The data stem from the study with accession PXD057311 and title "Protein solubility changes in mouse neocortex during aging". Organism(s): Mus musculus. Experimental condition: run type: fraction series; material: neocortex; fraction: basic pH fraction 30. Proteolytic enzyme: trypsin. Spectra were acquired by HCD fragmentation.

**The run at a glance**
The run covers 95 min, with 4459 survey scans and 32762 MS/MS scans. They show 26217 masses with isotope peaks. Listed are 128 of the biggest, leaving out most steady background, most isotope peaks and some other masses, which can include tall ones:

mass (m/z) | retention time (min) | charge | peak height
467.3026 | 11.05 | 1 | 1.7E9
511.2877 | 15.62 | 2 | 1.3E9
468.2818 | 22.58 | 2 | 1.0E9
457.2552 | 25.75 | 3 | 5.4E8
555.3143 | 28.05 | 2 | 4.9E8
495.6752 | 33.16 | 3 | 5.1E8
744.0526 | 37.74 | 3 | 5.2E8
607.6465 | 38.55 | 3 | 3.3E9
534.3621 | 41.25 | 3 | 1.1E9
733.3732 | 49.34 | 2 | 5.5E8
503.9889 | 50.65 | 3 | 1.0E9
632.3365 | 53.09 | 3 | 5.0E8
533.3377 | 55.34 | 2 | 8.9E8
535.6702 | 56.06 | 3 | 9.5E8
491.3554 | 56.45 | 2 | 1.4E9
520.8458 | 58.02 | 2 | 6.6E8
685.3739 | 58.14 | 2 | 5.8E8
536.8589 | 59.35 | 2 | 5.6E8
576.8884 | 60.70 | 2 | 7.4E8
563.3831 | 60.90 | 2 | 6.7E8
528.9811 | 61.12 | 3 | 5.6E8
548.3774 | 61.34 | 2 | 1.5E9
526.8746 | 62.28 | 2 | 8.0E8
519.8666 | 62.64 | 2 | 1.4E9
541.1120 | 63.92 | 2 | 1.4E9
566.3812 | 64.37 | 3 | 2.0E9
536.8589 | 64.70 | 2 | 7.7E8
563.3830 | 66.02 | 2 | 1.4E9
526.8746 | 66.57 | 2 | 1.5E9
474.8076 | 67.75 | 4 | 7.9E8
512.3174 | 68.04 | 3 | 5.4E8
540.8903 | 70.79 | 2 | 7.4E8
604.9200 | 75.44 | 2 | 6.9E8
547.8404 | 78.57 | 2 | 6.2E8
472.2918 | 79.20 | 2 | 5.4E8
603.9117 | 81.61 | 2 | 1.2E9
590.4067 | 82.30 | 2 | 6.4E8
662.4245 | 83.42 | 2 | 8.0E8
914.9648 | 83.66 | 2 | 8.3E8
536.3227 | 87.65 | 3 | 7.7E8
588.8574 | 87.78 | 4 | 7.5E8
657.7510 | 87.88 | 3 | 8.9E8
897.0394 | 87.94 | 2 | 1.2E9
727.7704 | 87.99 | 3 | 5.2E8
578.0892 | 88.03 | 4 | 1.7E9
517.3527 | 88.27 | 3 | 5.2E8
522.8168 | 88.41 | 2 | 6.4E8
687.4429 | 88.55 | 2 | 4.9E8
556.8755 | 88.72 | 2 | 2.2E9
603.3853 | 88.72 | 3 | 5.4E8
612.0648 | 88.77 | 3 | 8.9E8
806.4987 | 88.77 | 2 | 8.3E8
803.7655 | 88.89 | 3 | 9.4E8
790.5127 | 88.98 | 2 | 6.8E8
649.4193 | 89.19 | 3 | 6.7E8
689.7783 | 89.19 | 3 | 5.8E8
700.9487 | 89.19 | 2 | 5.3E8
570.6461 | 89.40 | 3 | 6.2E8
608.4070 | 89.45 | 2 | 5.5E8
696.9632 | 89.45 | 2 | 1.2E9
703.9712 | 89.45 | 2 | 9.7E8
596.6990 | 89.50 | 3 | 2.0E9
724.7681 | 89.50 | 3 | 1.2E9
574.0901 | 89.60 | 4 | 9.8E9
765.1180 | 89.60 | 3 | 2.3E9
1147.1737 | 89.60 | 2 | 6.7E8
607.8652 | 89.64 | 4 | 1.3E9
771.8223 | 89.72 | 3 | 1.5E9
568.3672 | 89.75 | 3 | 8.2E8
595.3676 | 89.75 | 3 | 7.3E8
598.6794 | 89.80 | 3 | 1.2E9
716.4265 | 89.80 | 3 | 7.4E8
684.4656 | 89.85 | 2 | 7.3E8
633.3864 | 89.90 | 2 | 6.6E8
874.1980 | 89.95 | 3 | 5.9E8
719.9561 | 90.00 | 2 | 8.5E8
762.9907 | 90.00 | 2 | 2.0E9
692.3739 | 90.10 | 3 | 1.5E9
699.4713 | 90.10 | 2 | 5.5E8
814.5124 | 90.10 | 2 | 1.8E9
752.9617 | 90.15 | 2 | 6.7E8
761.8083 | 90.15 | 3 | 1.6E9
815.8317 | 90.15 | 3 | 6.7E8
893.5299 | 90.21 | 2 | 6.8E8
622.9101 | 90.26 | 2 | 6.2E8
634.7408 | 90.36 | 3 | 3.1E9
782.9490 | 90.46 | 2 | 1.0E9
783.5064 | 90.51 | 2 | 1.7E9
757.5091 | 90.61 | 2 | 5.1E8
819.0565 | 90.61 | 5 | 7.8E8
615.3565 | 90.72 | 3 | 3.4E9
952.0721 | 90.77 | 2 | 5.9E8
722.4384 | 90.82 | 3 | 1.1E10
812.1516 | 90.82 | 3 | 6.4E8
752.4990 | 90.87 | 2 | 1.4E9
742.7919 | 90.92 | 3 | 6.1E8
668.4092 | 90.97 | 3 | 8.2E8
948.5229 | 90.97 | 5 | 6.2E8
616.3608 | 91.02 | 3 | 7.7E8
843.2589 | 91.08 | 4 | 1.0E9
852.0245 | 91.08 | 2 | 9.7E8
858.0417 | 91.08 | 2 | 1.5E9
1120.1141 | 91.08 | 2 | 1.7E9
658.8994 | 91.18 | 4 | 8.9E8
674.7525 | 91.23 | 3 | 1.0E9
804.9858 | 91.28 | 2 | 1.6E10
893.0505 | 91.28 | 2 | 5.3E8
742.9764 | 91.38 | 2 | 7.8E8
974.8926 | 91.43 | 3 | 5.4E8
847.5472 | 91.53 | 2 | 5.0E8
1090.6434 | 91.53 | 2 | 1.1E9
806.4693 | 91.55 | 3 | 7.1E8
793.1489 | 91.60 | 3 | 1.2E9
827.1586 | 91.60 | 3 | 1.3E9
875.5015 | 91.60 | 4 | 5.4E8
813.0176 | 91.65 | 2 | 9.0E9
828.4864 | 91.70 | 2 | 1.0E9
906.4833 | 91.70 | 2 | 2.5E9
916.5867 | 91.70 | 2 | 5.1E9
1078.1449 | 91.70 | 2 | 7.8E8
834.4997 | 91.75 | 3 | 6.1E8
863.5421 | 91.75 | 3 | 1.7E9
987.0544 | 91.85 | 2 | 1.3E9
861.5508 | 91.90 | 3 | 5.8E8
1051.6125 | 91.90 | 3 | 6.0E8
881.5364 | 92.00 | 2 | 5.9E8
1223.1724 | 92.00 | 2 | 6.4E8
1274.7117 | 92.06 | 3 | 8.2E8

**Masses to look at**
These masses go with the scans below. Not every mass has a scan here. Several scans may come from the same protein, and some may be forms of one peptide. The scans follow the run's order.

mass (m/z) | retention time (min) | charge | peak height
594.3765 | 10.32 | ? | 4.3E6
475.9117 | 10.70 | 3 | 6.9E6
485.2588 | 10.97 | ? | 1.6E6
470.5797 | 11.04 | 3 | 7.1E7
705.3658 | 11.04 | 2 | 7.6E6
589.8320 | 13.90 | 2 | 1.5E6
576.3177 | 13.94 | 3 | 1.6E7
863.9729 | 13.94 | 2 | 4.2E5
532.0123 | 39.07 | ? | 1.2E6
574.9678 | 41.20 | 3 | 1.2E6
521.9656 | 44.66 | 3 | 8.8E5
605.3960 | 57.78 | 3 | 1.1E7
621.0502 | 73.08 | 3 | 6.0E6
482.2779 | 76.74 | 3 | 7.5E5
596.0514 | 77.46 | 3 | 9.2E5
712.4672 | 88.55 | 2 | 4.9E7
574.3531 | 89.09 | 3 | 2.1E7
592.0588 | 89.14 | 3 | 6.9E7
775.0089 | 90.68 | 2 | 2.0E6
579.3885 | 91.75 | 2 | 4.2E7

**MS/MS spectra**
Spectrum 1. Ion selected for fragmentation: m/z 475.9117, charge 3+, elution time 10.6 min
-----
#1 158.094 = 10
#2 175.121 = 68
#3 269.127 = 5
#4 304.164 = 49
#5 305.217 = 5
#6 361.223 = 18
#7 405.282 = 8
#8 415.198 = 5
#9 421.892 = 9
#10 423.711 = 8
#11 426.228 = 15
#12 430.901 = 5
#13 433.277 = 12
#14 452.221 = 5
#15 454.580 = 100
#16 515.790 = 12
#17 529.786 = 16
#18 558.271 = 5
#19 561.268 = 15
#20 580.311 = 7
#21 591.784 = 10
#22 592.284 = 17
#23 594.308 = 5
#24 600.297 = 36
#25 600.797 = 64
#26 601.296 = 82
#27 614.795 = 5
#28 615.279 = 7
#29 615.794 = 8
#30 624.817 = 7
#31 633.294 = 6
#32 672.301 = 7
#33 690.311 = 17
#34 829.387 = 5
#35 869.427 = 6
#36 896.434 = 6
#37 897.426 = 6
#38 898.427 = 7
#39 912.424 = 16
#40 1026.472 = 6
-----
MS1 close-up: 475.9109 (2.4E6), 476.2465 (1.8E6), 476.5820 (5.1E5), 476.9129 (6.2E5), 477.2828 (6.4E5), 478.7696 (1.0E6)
Interpreted peaks: {"y1 +R": 175.121, "y2 +E": 304.164, "y4 +QE": 561.268, "y5 +E": 690.311, "y6^2 +R": 423.711, "b1 +[+304.2071]-Q": 433.277, "b2 +M[+15.9949]": 580.311, "y1-NH3": 158.094, "y3-H2O": 415.198, "y5-H2O": 672.301, "y6-NH3": 829.387, "a1": 405.282, "precursor-CH4SO^3": 454.580, "whole tag": 305.217}
Top candidate: [+304.2071]-QM[+15.9949]REQEER - 0.99

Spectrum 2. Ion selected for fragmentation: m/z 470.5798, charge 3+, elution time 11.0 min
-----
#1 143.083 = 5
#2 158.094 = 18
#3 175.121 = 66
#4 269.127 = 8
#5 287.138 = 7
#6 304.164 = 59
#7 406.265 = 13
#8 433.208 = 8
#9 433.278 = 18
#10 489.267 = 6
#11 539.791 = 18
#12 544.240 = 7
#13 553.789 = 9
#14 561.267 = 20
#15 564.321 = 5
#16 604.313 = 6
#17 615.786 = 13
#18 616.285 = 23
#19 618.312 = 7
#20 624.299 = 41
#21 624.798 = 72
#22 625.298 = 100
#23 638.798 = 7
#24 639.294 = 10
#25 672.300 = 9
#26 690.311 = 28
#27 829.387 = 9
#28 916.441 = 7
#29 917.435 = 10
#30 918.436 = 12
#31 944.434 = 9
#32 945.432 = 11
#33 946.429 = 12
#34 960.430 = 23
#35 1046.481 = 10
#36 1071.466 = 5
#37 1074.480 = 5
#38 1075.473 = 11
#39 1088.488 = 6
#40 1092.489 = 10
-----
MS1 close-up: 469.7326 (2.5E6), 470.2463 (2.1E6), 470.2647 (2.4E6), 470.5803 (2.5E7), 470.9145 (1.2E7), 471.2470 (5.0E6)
Relative to scan 1, this peptide measures about 16.00 Da lighter. The peaks in common include that scan's b1, y1, y2, y4 and y5. Moved by the same mass: scan 1's b2 to 564.321.
Interpreted peaks: {"y1 +R": 175.121, "y2 +E": 304.164, "y3 +E": 433.208, "y4 +Q": 561.267, "y5 +E": 690.311, "b1 +[+304.2071]-Q": 433.278, "b2 +M": 564.321, "b5^2 +REQ": 489.267, "b6^2 +E": 553.789, "b7^2 +E": 618.312, "y1-NH3": 158.094, "y2-NH3": 287.138, "y4-NH3": 544.240, "y5-H2O": 672.300, "y6-NH3": 829.387, "y7-NH3": 960.430}
Top candidate: [+304.2071]-QMREQEER - 0.99

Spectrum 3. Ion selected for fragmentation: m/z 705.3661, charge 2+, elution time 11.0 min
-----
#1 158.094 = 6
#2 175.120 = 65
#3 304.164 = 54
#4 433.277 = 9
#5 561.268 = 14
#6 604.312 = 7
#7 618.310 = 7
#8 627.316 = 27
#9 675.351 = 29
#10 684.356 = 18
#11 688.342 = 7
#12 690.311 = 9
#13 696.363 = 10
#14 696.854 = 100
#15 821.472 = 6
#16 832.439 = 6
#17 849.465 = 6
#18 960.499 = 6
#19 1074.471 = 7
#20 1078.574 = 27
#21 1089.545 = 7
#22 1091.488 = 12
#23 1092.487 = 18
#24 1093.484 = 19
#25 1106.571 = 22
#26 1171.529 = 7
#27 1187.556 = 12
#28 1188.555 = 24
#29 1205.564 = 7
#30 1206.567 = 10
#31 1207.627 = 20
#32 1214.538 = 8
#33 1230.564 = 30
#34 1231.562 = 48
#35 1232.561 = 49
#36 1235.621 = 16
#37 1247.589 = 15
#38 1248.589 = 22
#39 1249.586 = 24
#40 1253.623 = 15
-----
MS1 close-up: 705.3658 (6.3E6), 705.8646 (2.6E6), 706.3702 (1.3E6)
The same neutral mass as scan 2, in a different charge state and at about the same time. The peaks in common include that scan's b1, b7^2, y1, y2, y4 and y5.
Interpreted peaks: {"y1 +R": 175.120, "y2 +E": 304.164, "y4 +QE": 561.268, "y5 +E": 690.311, "b1 +[+304.2071]-Q": 433.277, "b4 +MRE": 849.465, "b6 +QE": 1106.571, "b7 +E": 1235.621, "b7^2": 618.310, "y1-NH3": 158.094, "b4-NH3": 832.439, "b5-NH3": 960.499, "b6-NH3": 1089.545, "a4": 821.472, "a6": 1078.574, "precursor-H2O^2": 696.363, "precursor-NH3^2": 696.854}
Top candidate: [+304.2071]-QMREQEER - 0.99

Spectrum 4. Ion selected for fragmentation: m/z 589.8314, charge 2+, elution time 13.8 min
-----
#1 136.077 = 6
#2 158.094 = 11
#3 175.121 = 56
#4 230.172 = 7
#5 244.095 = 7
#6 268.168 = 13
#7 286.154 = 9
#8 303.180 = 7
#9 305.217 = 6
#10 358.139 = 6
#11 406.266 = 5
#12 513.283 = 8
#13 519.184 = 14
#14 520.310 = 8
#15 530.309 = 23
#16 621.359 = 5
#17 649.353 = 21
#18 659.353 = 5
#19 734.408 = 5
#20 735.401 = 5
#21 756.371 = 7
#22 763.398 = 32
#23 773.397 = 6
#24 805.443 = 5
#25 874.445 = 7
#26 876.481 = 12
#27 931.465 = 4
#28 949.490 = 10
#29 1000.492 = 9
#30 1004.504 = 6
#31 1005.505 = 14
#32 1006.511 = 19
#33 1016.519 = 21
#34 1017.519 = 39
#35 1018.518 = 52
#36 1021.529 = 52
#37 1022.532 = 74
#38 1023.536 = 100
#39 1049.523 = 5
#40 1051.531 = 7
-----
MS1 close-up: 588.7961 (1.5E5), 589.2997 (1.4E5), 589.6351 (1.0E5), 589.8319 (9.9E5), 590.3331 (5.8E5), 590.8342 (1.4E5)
Interpreted peaks: {"y1 +R": 175.121, "y2 +Q": 303.180, "y4 +NI": 530.309, "y5 +E": 659.353, "y6 +N": 773.397, "b1 +[+304.2071]-T": 406.266, "b2 +N": 520.310, "b3 +E": 649.353, "b4 +N": 763.398, "b5 +I": 876.481, "y1-NH3": 158.094, "y2-NH3": 286.154, "y4-NH3": 513.283, "y6-NH3": 756.371, "a3": 621.359, "a4": 735.401, "int. NEN": 358.139, "whole tag": 305.217}
Top candidate: [+304.2071]-TNENIQR - 0.50; [+304.2071]-TNENLQR - 0.50

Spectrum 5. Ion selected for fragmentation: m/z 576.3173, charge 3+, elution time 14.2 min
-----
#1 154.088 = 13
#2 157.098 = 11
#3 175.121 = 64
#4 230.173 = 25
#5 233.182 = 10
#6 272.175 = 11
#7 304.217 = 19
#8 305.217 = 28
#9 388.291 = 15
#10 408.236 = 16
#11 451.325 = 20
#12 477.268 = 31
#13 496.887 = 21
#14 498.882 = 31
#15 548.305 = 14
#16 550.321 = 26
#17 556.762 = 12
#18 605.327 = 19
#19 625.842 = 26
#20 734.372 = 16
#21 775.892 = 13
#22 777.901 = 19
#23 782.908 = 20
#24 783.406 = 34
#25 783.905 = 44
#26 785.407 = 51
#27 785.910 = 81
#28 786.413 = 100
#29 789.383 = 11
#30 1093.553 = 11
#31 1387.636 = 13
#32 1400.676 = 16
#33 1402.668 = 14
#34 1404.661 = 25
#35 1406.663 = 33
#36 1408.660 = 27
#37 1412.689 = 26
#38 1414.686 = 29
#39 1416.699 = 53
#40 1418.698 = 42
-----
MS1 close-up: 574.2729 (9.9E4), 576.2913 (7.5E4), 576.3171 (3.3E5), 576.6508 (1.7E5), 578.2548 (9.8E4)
Interpreted peaks: {"y1 +R": 175.121, "y2^2 +K[+304.2071]": 304.217, "y8^2": 625.842, "b2 +[+304.2071]-GD": 477.268, "b3 +A": 548.305, "b4 +G": 605.327, "b5 +E": 734.372, "whole tag": 305.217}
Top candidate: [+304.2071]-GDAGEQEEK[+304.2071]R - 0.99

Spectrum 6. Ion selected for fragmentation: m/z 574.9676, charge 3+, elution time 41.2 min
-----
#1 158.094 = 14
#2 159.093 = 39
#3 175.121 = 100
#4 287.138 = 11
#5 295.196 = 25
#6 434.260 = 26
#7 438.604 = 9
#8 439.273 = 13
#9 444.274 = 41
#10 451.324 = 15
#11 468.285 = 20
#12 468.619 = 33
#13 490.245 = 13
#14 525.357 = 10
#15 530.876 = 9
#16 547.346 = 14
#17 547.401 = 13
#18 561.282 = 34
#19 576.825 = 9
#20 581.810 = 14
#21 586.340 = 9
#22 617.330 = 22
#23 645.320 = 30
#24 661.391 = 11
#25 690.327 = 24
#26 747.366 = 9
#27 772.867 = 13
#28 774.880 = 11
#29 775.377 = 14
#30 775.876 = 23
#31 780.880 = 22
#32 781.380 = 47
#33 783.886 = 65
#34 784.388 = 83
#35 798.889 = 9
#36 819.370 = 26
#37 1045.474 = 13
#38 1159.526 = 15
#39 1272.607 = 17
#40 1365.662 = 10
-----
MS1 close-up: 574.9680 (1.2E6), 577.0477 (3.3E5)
Interpreted peaks: {"y1 +R": 175.121, "y3 +WE": 490.245, "y4 +A": 561.282, "y5 +E": 690.327, "y6 +E": 819.370, "y10^2": 645.320, "b1 +[+304.2071]-E": 434.260, "b2 +L": 547.346, "b3 +N": 661.391, "b7^2": 581.810, "b8^2 +A": 617.330, "y1-NH3": 158.094, "y2-NH3": 287.138, "y8-NH3": 1045.474, "y9-NH3": 1159.526, "y10-NH3": 1272.607, "immonium W": 159.093}
Top candidate: [+304.2071]-ELNSREEAWER - 0.99

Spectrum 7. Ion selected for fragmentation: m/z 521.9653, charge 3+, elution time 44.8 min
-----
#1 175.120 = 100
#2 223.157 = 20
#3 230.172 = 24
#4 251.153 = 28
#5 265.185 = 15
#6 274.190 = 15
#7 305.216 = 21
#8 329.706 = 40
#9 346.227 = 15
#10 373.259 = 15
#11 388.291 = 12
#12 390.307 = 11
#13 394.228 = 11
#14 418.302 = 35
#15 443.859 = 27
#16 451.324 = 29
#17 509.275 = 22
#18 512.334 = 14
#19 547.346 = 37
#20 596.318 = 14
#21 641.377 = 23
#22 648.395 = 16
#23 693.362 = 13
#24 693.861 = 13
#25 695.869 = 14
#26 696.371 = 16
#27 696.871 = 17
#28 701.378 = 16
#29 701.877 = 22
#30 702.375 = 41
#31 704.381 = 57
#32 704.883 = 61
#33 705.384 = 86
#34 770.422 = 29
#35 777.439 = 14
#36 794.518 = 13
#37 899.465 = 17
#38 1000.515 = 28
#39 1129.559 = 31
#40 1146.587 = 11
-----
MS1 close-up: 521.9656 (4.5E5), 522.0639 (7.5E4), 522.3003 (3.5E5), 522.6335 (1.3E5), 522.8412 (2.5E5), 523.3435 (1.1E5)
Interpreted peaks: {"y1 +R": 175.120, "y2 +V": 274.190, "y3 +V": 373.259, "y4^2 +R": 265.185, "y5^2 +E": 329.706, "y6^2 +E": 394.228, "y8^2 +TE": 509.275, "y9 +E": 1146.587, "b1 +[+304.2071]-L": 418.302, "b2 +E": 547.346, "b3 +T": 648.395, "b4 +E": 777.439, "b7^2 +EER": 596.318, "y4-NH3": 512.334, "y5-NH3": 641.377, "y6-NH3": 770.422, "y7-NH3": 899.465, "y8-NH3": 1000.515, "y9-NH3": 1129.559, "a1": 390.307, "whole tag": 305.216}
Top candidate: [+304.2071]-LETEEERVVR - 0.99

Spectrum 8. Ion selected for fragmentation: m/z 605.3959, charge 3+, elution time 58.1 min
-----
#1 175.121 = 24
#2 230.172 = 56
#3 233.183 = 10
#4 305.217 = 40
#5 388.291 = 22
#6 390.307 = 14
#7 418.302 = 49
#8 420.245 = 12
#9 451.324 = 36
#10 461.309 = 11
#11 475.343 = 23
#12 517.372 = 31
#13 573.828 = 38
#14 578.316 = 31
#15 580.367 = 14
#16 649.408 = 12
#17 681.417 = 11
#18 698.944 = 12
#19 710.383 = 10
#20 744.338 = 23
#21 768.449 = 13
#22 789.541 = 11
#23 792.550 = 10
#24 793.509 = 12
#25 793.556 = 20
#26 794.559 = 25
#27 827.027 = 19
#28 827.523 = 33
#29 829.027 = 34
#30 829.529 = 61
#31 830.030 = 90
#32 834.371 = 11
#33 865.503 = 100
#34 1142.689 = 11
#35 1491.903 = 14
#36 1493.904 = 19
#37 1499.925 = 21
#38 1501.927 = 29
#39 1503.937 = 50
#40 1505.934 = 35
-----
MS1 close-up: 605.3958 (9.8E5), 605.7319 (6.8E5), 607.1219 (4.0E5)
Interpreted peaks: {"y1 +K[+304.2071]": 451.324, "y2 +E": 580.367, "y3 +T": 681.417, "y4 +S": 768.449, "y5 +P": 865.503, "y6^2 +K[+304.2071]": 649.408, "y7^2 +V": 698.944, "b1 +[+304.2071]-L": 418.302, "b2 +V": 517.372, "b3^2 +K[+304.2071]": 475.343, "a1": 390.307, "whole tag": 305.217}
Top candidate: [+304.2071]-LVK[+304.2071]PSTEK[+304.2071] - 0.99

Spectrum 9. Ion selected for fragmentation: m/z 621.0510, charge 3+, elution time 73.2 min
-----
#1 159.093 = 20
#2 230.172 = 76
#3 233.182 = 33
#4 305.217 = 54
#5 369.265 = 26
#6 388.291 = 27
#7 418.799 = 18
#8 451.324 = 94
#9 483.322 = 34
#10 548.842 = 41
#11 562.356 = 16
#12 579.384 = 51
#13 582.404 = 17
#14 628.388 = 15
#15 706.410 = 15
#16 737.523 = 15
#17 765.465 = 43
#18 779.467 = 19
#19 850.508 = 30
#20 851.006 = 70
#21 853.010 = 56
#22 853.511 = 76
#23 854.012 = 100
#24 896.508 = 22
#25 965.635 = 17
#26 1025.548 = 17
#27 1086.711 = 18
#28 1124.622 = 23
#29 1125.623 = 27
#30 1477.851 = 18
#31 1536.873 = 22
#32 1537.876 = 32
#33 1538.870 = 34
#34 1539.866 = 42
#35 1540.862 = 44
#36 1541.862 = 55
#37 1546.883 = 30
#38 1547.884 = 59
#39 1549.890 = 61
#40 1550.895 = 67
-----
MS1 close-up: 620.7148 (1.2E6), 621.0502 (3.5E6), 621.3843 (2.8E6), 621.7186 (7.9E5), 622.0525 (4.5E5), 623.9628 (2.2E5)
Interpreted peaks: {"y1 +K[+304.2071]": 451.324, "y2 +Q": 579.384, "y3 +W": 765.465, "y4 +M": 896.508, "y5 +E": 1025.548, "y6 +V": 1124.622, "b1 +[+304.2071]-K[+304.2071]": 737.523, "b1^2": 369.265, "b2^2 +V": 418.799, "b3 +E": 965.635, "b3^2": 483.322, "b4^2 +M": 548.842, "y2-NH3": 562.356, "immonium W": 159.093, "whole tag": 305.217, "y6 isotope": 1125.623}
Top candidate: [+304.2071]-K[+304.2071]VEMWQK[+304.2071] - 0.99

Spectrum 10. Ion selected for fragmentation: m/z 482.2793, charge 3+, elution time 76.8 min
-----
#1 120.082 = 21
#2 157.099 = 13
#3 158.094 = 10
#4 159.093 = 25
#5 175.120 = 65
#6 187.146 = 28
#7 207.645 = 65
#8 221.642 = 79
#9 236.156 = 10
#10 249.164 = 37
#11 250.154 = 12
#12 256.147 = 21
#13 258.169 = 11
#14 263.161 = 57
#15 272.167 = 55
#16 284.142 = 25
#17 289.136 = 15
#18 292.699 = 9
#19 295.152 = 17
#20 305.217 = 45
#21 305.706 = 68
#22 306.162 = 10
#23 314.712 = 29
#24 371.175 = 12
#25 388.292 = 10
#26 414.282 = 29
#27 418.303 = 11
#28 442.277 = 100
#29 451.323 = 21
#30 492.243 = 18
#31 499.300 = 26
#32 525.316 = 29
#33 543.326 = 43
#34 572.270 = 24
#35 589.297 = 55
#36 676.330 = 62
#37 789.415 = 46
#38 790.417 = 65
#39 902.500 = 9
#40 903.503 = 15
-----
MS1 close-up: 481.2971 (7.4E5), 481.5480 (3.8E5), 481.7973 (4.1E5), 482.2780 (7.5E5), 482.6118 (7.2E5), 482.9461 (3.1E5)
Interpreted peaks: {"y1 +R": 175.120, "y2 +M": 306.162, "y3 +W": 492.243, "y4 +P": 589.297, "y4^2": 295.152, "y5 +S": 676.330, "y6 +L": 789.415, "y7 +I": 902.500, "b1 +[+304.2071]-H": 442.277, "b1^2": 221.642, "b2 +T": 543.326, "b2^2": 272.167, "y1-NH3": 158.094, "y2-NH3": 289.136, "y4-NH3": 572.270, "b2-H2O": 525.316, "b2-H2O^2": 263.161, "a1": 414.282, "int. PW-CO": 256.147, "int. PW": 284.142, "int. SPW": 371.175, "immonium W": 159.093, "whole tag": 305.217}
Top candidate: [+304.2071]-HTILSPWMR - 0.99

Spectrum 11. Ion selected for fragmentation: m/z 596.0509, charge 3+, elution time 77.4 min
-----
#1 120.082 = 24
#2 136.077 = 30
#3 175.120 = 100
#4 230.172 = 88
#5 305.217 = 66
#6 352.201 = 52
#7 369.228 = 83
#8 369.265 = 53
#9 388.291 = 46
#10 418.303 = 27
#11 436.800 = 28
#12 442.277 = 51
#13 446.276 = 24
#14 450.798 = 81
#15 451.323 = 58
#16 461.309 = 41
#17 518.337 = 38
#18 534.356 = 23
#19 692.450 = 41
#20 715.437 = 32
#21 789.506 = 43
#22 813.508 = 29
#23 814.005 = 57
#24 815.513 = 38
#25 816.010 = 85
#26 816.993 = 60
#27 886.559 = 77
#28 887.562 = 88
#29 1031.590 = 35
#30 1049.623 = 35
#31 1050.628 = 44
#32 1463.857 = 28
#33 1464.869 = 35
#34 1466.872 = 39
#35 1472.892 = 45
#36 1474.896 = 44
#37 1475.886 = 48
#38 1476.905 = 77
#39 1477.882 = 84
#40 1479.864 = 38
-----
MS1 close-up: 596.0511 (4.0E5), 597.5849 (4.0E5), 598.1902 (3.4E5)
Interpreted peaks: {"y1 +R": 175.120, "y3 +PP": 369.228, "y6 +PLI": 692.450, "y7 +P": 789.506, "y8 +P": 886.559, "y9 +Y": 1049.623, "b1^2 +[+304.2071]-K[+304.2071]": 369.265, "b2^2 +Y": 450.798, "y3-NH3": 352.201, "int. PPPLI": 518.337, "immonium Y": 136.077, "whole tag": 305.217, "y9 isotope": 1050.628}
Top candidate: [+304.2071]-K[+304.2071]YPPPLIPPR - 0.99

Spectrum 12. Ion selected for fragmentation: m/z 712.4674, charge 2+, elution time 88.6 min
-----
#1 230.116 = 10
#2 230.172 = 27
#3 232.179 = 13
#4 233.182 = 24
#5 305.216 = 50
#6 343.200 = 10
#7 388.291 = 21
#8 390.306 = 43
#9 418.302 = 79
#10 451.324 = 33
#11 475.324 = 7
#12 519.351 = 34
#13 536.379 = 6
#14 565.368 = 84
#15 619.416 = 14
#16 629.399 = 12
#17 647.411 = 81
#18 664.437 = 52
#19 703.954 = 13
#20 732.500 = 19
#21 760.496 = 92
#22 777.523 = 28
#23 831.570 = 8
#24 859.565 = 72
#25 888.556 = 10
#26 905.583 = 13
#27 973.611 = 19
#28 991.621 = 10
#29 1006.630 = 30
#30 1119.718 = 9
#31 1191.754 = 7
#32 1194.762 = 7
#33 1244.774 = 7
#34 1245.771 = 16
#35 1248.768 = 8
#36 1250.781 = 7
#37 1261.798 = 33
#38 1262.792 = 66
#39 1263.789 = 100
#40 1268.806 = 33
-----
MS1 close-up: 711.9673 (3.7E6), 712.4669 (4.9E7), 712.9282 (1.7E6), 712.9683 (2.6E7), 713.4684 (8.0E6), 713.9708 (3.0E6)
Interpreted peaks: {"y1 +K[+304.2071]": 451.324, "y2 +N": 565.368, "y3 +V": 664.437, "y4 +L": 777.523, "y5 +Q": 905.583, "y6 +T": 1006.630, "b1 +[+304.2071]-L": 418.302, "b2 +T": 519.351, "b3 +Q": 647.411, "b4 +L": 760.496, "b5 +V": 859.565, "b6 +N": 973.611, "y5-NH3": 888.556, "b3-H2O": 629.399, "a1": 390.306, "a3": 619.416, "a4": 732.500, "a5": 831.570, "precursor-NH3^2": 703.954, "int. TQ": 230.116, "int. TQL": 343.200, "whole tag": 305.216}
Top candidate: [+304.2071]-LTQLVNK[+304.2071] - 0.99

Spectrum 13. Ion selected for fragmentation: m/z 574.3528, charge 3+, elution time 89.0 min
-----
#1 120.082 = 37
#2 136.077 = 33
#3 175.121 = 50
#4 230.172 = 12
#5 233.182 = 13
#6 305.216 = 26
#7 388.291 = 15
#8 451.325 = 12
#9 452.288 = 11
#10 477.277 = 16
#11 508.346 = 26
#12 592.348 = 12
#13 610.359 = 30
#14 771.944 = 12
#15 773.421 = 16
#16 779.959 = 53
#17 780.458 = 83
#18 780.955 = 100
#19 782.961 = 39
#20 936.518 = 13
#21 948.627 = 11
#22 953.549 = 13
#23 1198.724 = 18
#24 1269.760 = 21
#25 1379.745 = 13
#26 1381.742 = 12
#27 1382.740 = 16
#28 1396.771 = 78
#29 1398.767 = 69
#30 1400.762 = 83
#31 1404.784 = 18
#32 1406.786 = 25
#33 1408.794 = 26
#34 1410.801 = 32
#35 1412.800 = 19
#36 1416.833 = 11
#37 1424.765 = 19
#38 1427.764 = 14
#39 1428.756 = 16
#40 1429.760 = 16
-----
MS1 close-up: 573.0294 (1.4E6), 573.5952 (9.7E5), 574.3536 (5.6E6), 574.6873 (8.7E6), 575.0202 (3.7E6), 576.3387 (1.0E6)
Interpreted peaks: {"y1 +R": 175.121, "y5": 948.627, "y7 +SY": 1198.724, "y8 +A": 1269.760, "b1 +[+304.2071]-F": 452.288, "b3 +AS": 610.359, "b4 +Y": 773.421, "b3-H2O": 592.348, "immonium F": 120.082, "immonium Y": 136.077, "whole tag": 305.216}
Top candidate: [+304.2071]-FASYIEK[+304.2071]VR - 0.99

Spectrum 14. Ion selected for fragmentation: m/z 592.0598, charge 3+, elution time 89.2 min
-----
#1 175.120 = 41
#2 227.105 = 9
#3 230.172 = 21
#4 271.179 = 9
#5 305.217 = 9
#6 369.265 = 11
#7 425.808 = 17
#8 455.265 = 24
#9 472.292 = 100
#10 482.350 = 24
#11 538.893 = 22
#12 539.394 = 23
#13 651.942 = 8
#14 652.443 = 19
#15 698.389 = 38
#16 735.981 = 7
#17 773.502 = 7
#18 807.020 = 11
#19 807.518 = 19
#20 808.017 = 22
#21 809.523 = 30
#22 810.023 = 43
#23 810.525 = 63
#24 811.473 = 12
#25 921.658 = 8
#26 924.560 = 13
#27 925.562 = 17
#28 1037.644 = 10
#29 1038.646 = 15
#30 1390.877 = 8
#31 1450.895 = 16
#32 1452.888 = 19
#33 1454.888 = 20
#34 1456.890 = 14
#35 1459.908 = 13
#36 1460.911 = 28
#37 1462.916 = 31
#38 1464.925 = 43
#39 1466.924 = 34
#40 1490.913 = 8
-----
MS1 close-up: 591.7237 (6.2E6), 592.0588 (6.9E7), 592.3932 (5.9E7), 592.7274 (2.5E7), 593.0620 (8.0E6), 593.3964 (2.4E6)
Interpreted peaks: {"y1 +R": 175.120, "y4 +PSI": 472.292, "y6 +PE": 698.389, "y7 +L": 811.473, "y8 +L": 924.560, "y9 +I": 1037.644, "b1^2 +[+304.2071]-K[+304.2071]": 369.265, "b2^2 +I": 425.808, "b3^2 +L": 482.350, "b4^2 +L": 538.893, "b6^2 +PE": 651.942, "y2-NH3": 271.179, "y4-NH3": 455.265, "whole tag": 305.217, "b4^2 isotope": 539.394}
Top candidate: [+304.2071]-K[+304.2071]ILLPEPSIR - 0.99

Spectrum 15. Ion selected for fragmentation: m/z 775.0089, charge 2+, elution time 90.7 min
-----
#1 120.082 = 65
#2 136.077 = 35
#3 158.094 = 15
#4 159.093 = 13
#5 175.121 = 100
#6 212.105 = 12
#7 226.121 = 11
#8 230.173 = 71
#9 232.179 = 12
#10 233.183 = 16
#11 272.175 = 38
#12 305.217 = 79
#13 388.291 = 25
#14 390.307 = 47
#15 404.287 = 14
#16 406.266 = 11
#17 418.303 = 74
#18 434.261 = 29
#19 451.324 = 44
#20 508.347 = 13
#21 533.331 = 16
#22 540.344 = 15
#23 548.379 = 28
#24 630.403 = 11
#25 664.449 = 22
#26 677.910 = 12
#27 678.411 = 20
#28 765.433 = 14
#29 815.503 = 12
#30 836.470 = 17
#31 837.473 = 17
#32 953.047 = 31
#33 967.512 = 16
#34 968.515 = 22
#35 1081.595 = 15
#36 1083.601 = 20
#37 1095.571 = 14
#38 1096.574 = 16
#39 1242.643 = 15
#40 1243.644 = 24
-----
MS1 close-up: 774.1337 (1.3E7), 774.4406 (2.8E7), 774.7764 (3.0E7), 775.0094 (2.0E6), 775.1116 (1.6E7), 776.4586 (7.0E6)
Interpreted peaks: {"y1 +K[+304.2071]": 451.324, "y2 +G": 508.347, "b5": 815.503, "whole tag": 305.217}
Top candidate: [+304.2071]-NSPVLLLGK[+304.2071] - 0.60; [+304.2071]-LIPVILPPEPR via the M+1 peak - 0.05; something else - 0.35

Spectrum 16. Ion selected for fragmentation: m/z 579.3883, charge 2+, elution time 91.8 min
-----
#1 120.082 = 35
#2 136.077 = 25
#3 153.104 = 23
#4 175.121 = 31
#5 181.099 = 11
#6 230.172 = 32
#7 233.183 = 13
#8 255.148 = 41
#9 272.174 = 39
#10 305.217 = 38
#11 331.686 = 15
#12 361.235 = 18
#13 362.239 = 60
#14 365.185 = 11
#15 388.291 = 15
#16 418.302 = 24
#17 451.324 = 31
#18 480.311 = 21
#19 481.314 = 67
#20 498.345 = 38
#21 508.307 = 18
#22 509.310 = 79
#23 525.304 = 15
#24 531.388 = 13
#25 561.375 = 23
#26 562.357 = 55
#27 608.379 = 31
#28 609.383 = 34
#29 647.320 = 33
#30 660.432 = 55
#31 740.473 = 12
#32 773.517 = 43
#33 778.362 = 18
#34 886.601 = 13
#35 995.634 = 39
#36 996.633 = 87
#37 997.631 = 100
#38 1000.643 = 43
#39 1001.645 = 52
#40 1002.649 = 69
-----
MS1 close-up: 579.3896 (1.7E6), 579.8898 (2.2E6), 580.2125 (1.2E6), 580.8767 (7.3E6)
Interpreted peaks: {"y1 +R": 175.121, "y2 +P": 272.174, "y4 +LI": 498.345, "y6 +LE": 740.473, "b1 +[+304.2071]-I": 418.302, "b2 +L": 531.388, "b3 +E": 660.432, "b4 +L": 773.517, "b5 +I": 886.601, "y2-NH3": 255.148, "y4-NH3": 481.314, "y5-H2O": 609.383, "whole tag": 305.217}
Top candidate: [+304.2071]-ILELIPR - 0.75; [+304.2071]-LLELLPR - 0.20

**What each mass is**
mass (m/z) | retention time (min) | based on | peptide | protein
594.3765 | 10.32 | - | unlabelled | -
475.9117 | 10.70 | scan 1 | [+304.2071]-QM[+15.9949]REQEER | Gfap
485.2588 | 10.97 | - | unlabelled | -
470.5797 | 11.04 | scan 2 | [+304.2071]-QMREQEER | Gfap
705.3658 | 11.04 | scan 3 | [+304.2071]-QMREQEER | Gfap
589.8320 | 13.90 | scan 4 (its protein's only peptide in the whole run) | [+304.2071]-TNENIQR (I or L uncertain) | Rasa1 (rests on one peptide)
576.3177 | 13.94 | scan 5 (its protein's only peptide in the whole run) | [+304.2071]-GDAGEQEEK[+304.2071]R | Kiaa0513 (rests on one peptide)
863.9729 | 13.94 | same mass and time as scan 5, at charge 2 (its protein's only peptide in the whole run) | [+304.2071]-GDAGEQEEK[+304.2071]R | Kiaa0513 (rests on one peptide)
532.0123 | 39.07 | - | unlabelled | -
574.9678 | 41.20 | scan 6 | [+304.2071]-ELNSREEAWER | Ptpdc1
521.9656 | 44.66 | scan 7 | [+304.2071]-LETEEERVVR | Grk2
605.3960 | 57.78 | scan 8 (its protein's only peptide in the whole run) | [+304.2071]-LVK[+304.2071]PSTEK[+304.2071] | Uba6 (rests on one peptide)
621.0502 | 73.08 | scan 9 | [+304.2071]-K[+304.2071]VEMWQK[+304.2071] | Ptpdc1
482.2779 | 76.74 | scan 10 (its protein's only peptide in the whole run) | [+304.2071]-HTILSPWMR | Alk (rests on one peptide)
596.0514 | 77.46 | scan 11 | [+304.2071]-K[+304.2071]YPPPLIPPR | Grk2 (or a close relative)
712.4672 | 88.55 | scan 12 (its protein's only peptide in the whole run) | [+304.2071]-LTQLVNK[+304.2071] | Mtx3 (rests on one peptide)
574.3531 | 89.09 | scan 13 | [+304.2071]-FASYIEK[+304.2071]VR | Gfap
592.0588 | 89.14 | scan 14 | [+304.2071]-K[+304.2071]ILLPEPSIR | Grk2
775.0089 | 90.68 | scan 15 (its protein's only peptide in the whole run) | [+304.2071]-NSPVLLLGK[+304.2071] (uncertain) | Atg4c, if the peptide is right (rests on one peptide)
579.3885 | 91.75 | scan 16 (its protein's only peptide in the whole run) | [+304.2071]-ILELIPR (I or L uncertain) | Tom1 (or a close relative) (rests on one peptide)

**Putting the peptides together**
- Scans 1, 2, 3 and 13: 2 peptides of Glial fibrillary acidic protein (Gfap, P03995). These scans cover residues 77-85 and 306-313 of its 430 residues.
- Scans 6 and 9: 2 peptides of Protein tyrosine phosphatase domain-containing protein 1 (Ptpdc1, Q6NZK8). These scans cover residues 608-625 of its 747 residues.
- Scans 7, 11 and 14: 3 peptides of Beta-adrenergic receptor kinase 1 (Grk2, Q99MK8). These scans cover residues 31-40, 95-104 and 465-474 of its 689 residues. 1 of the peptides could also come from a close relative.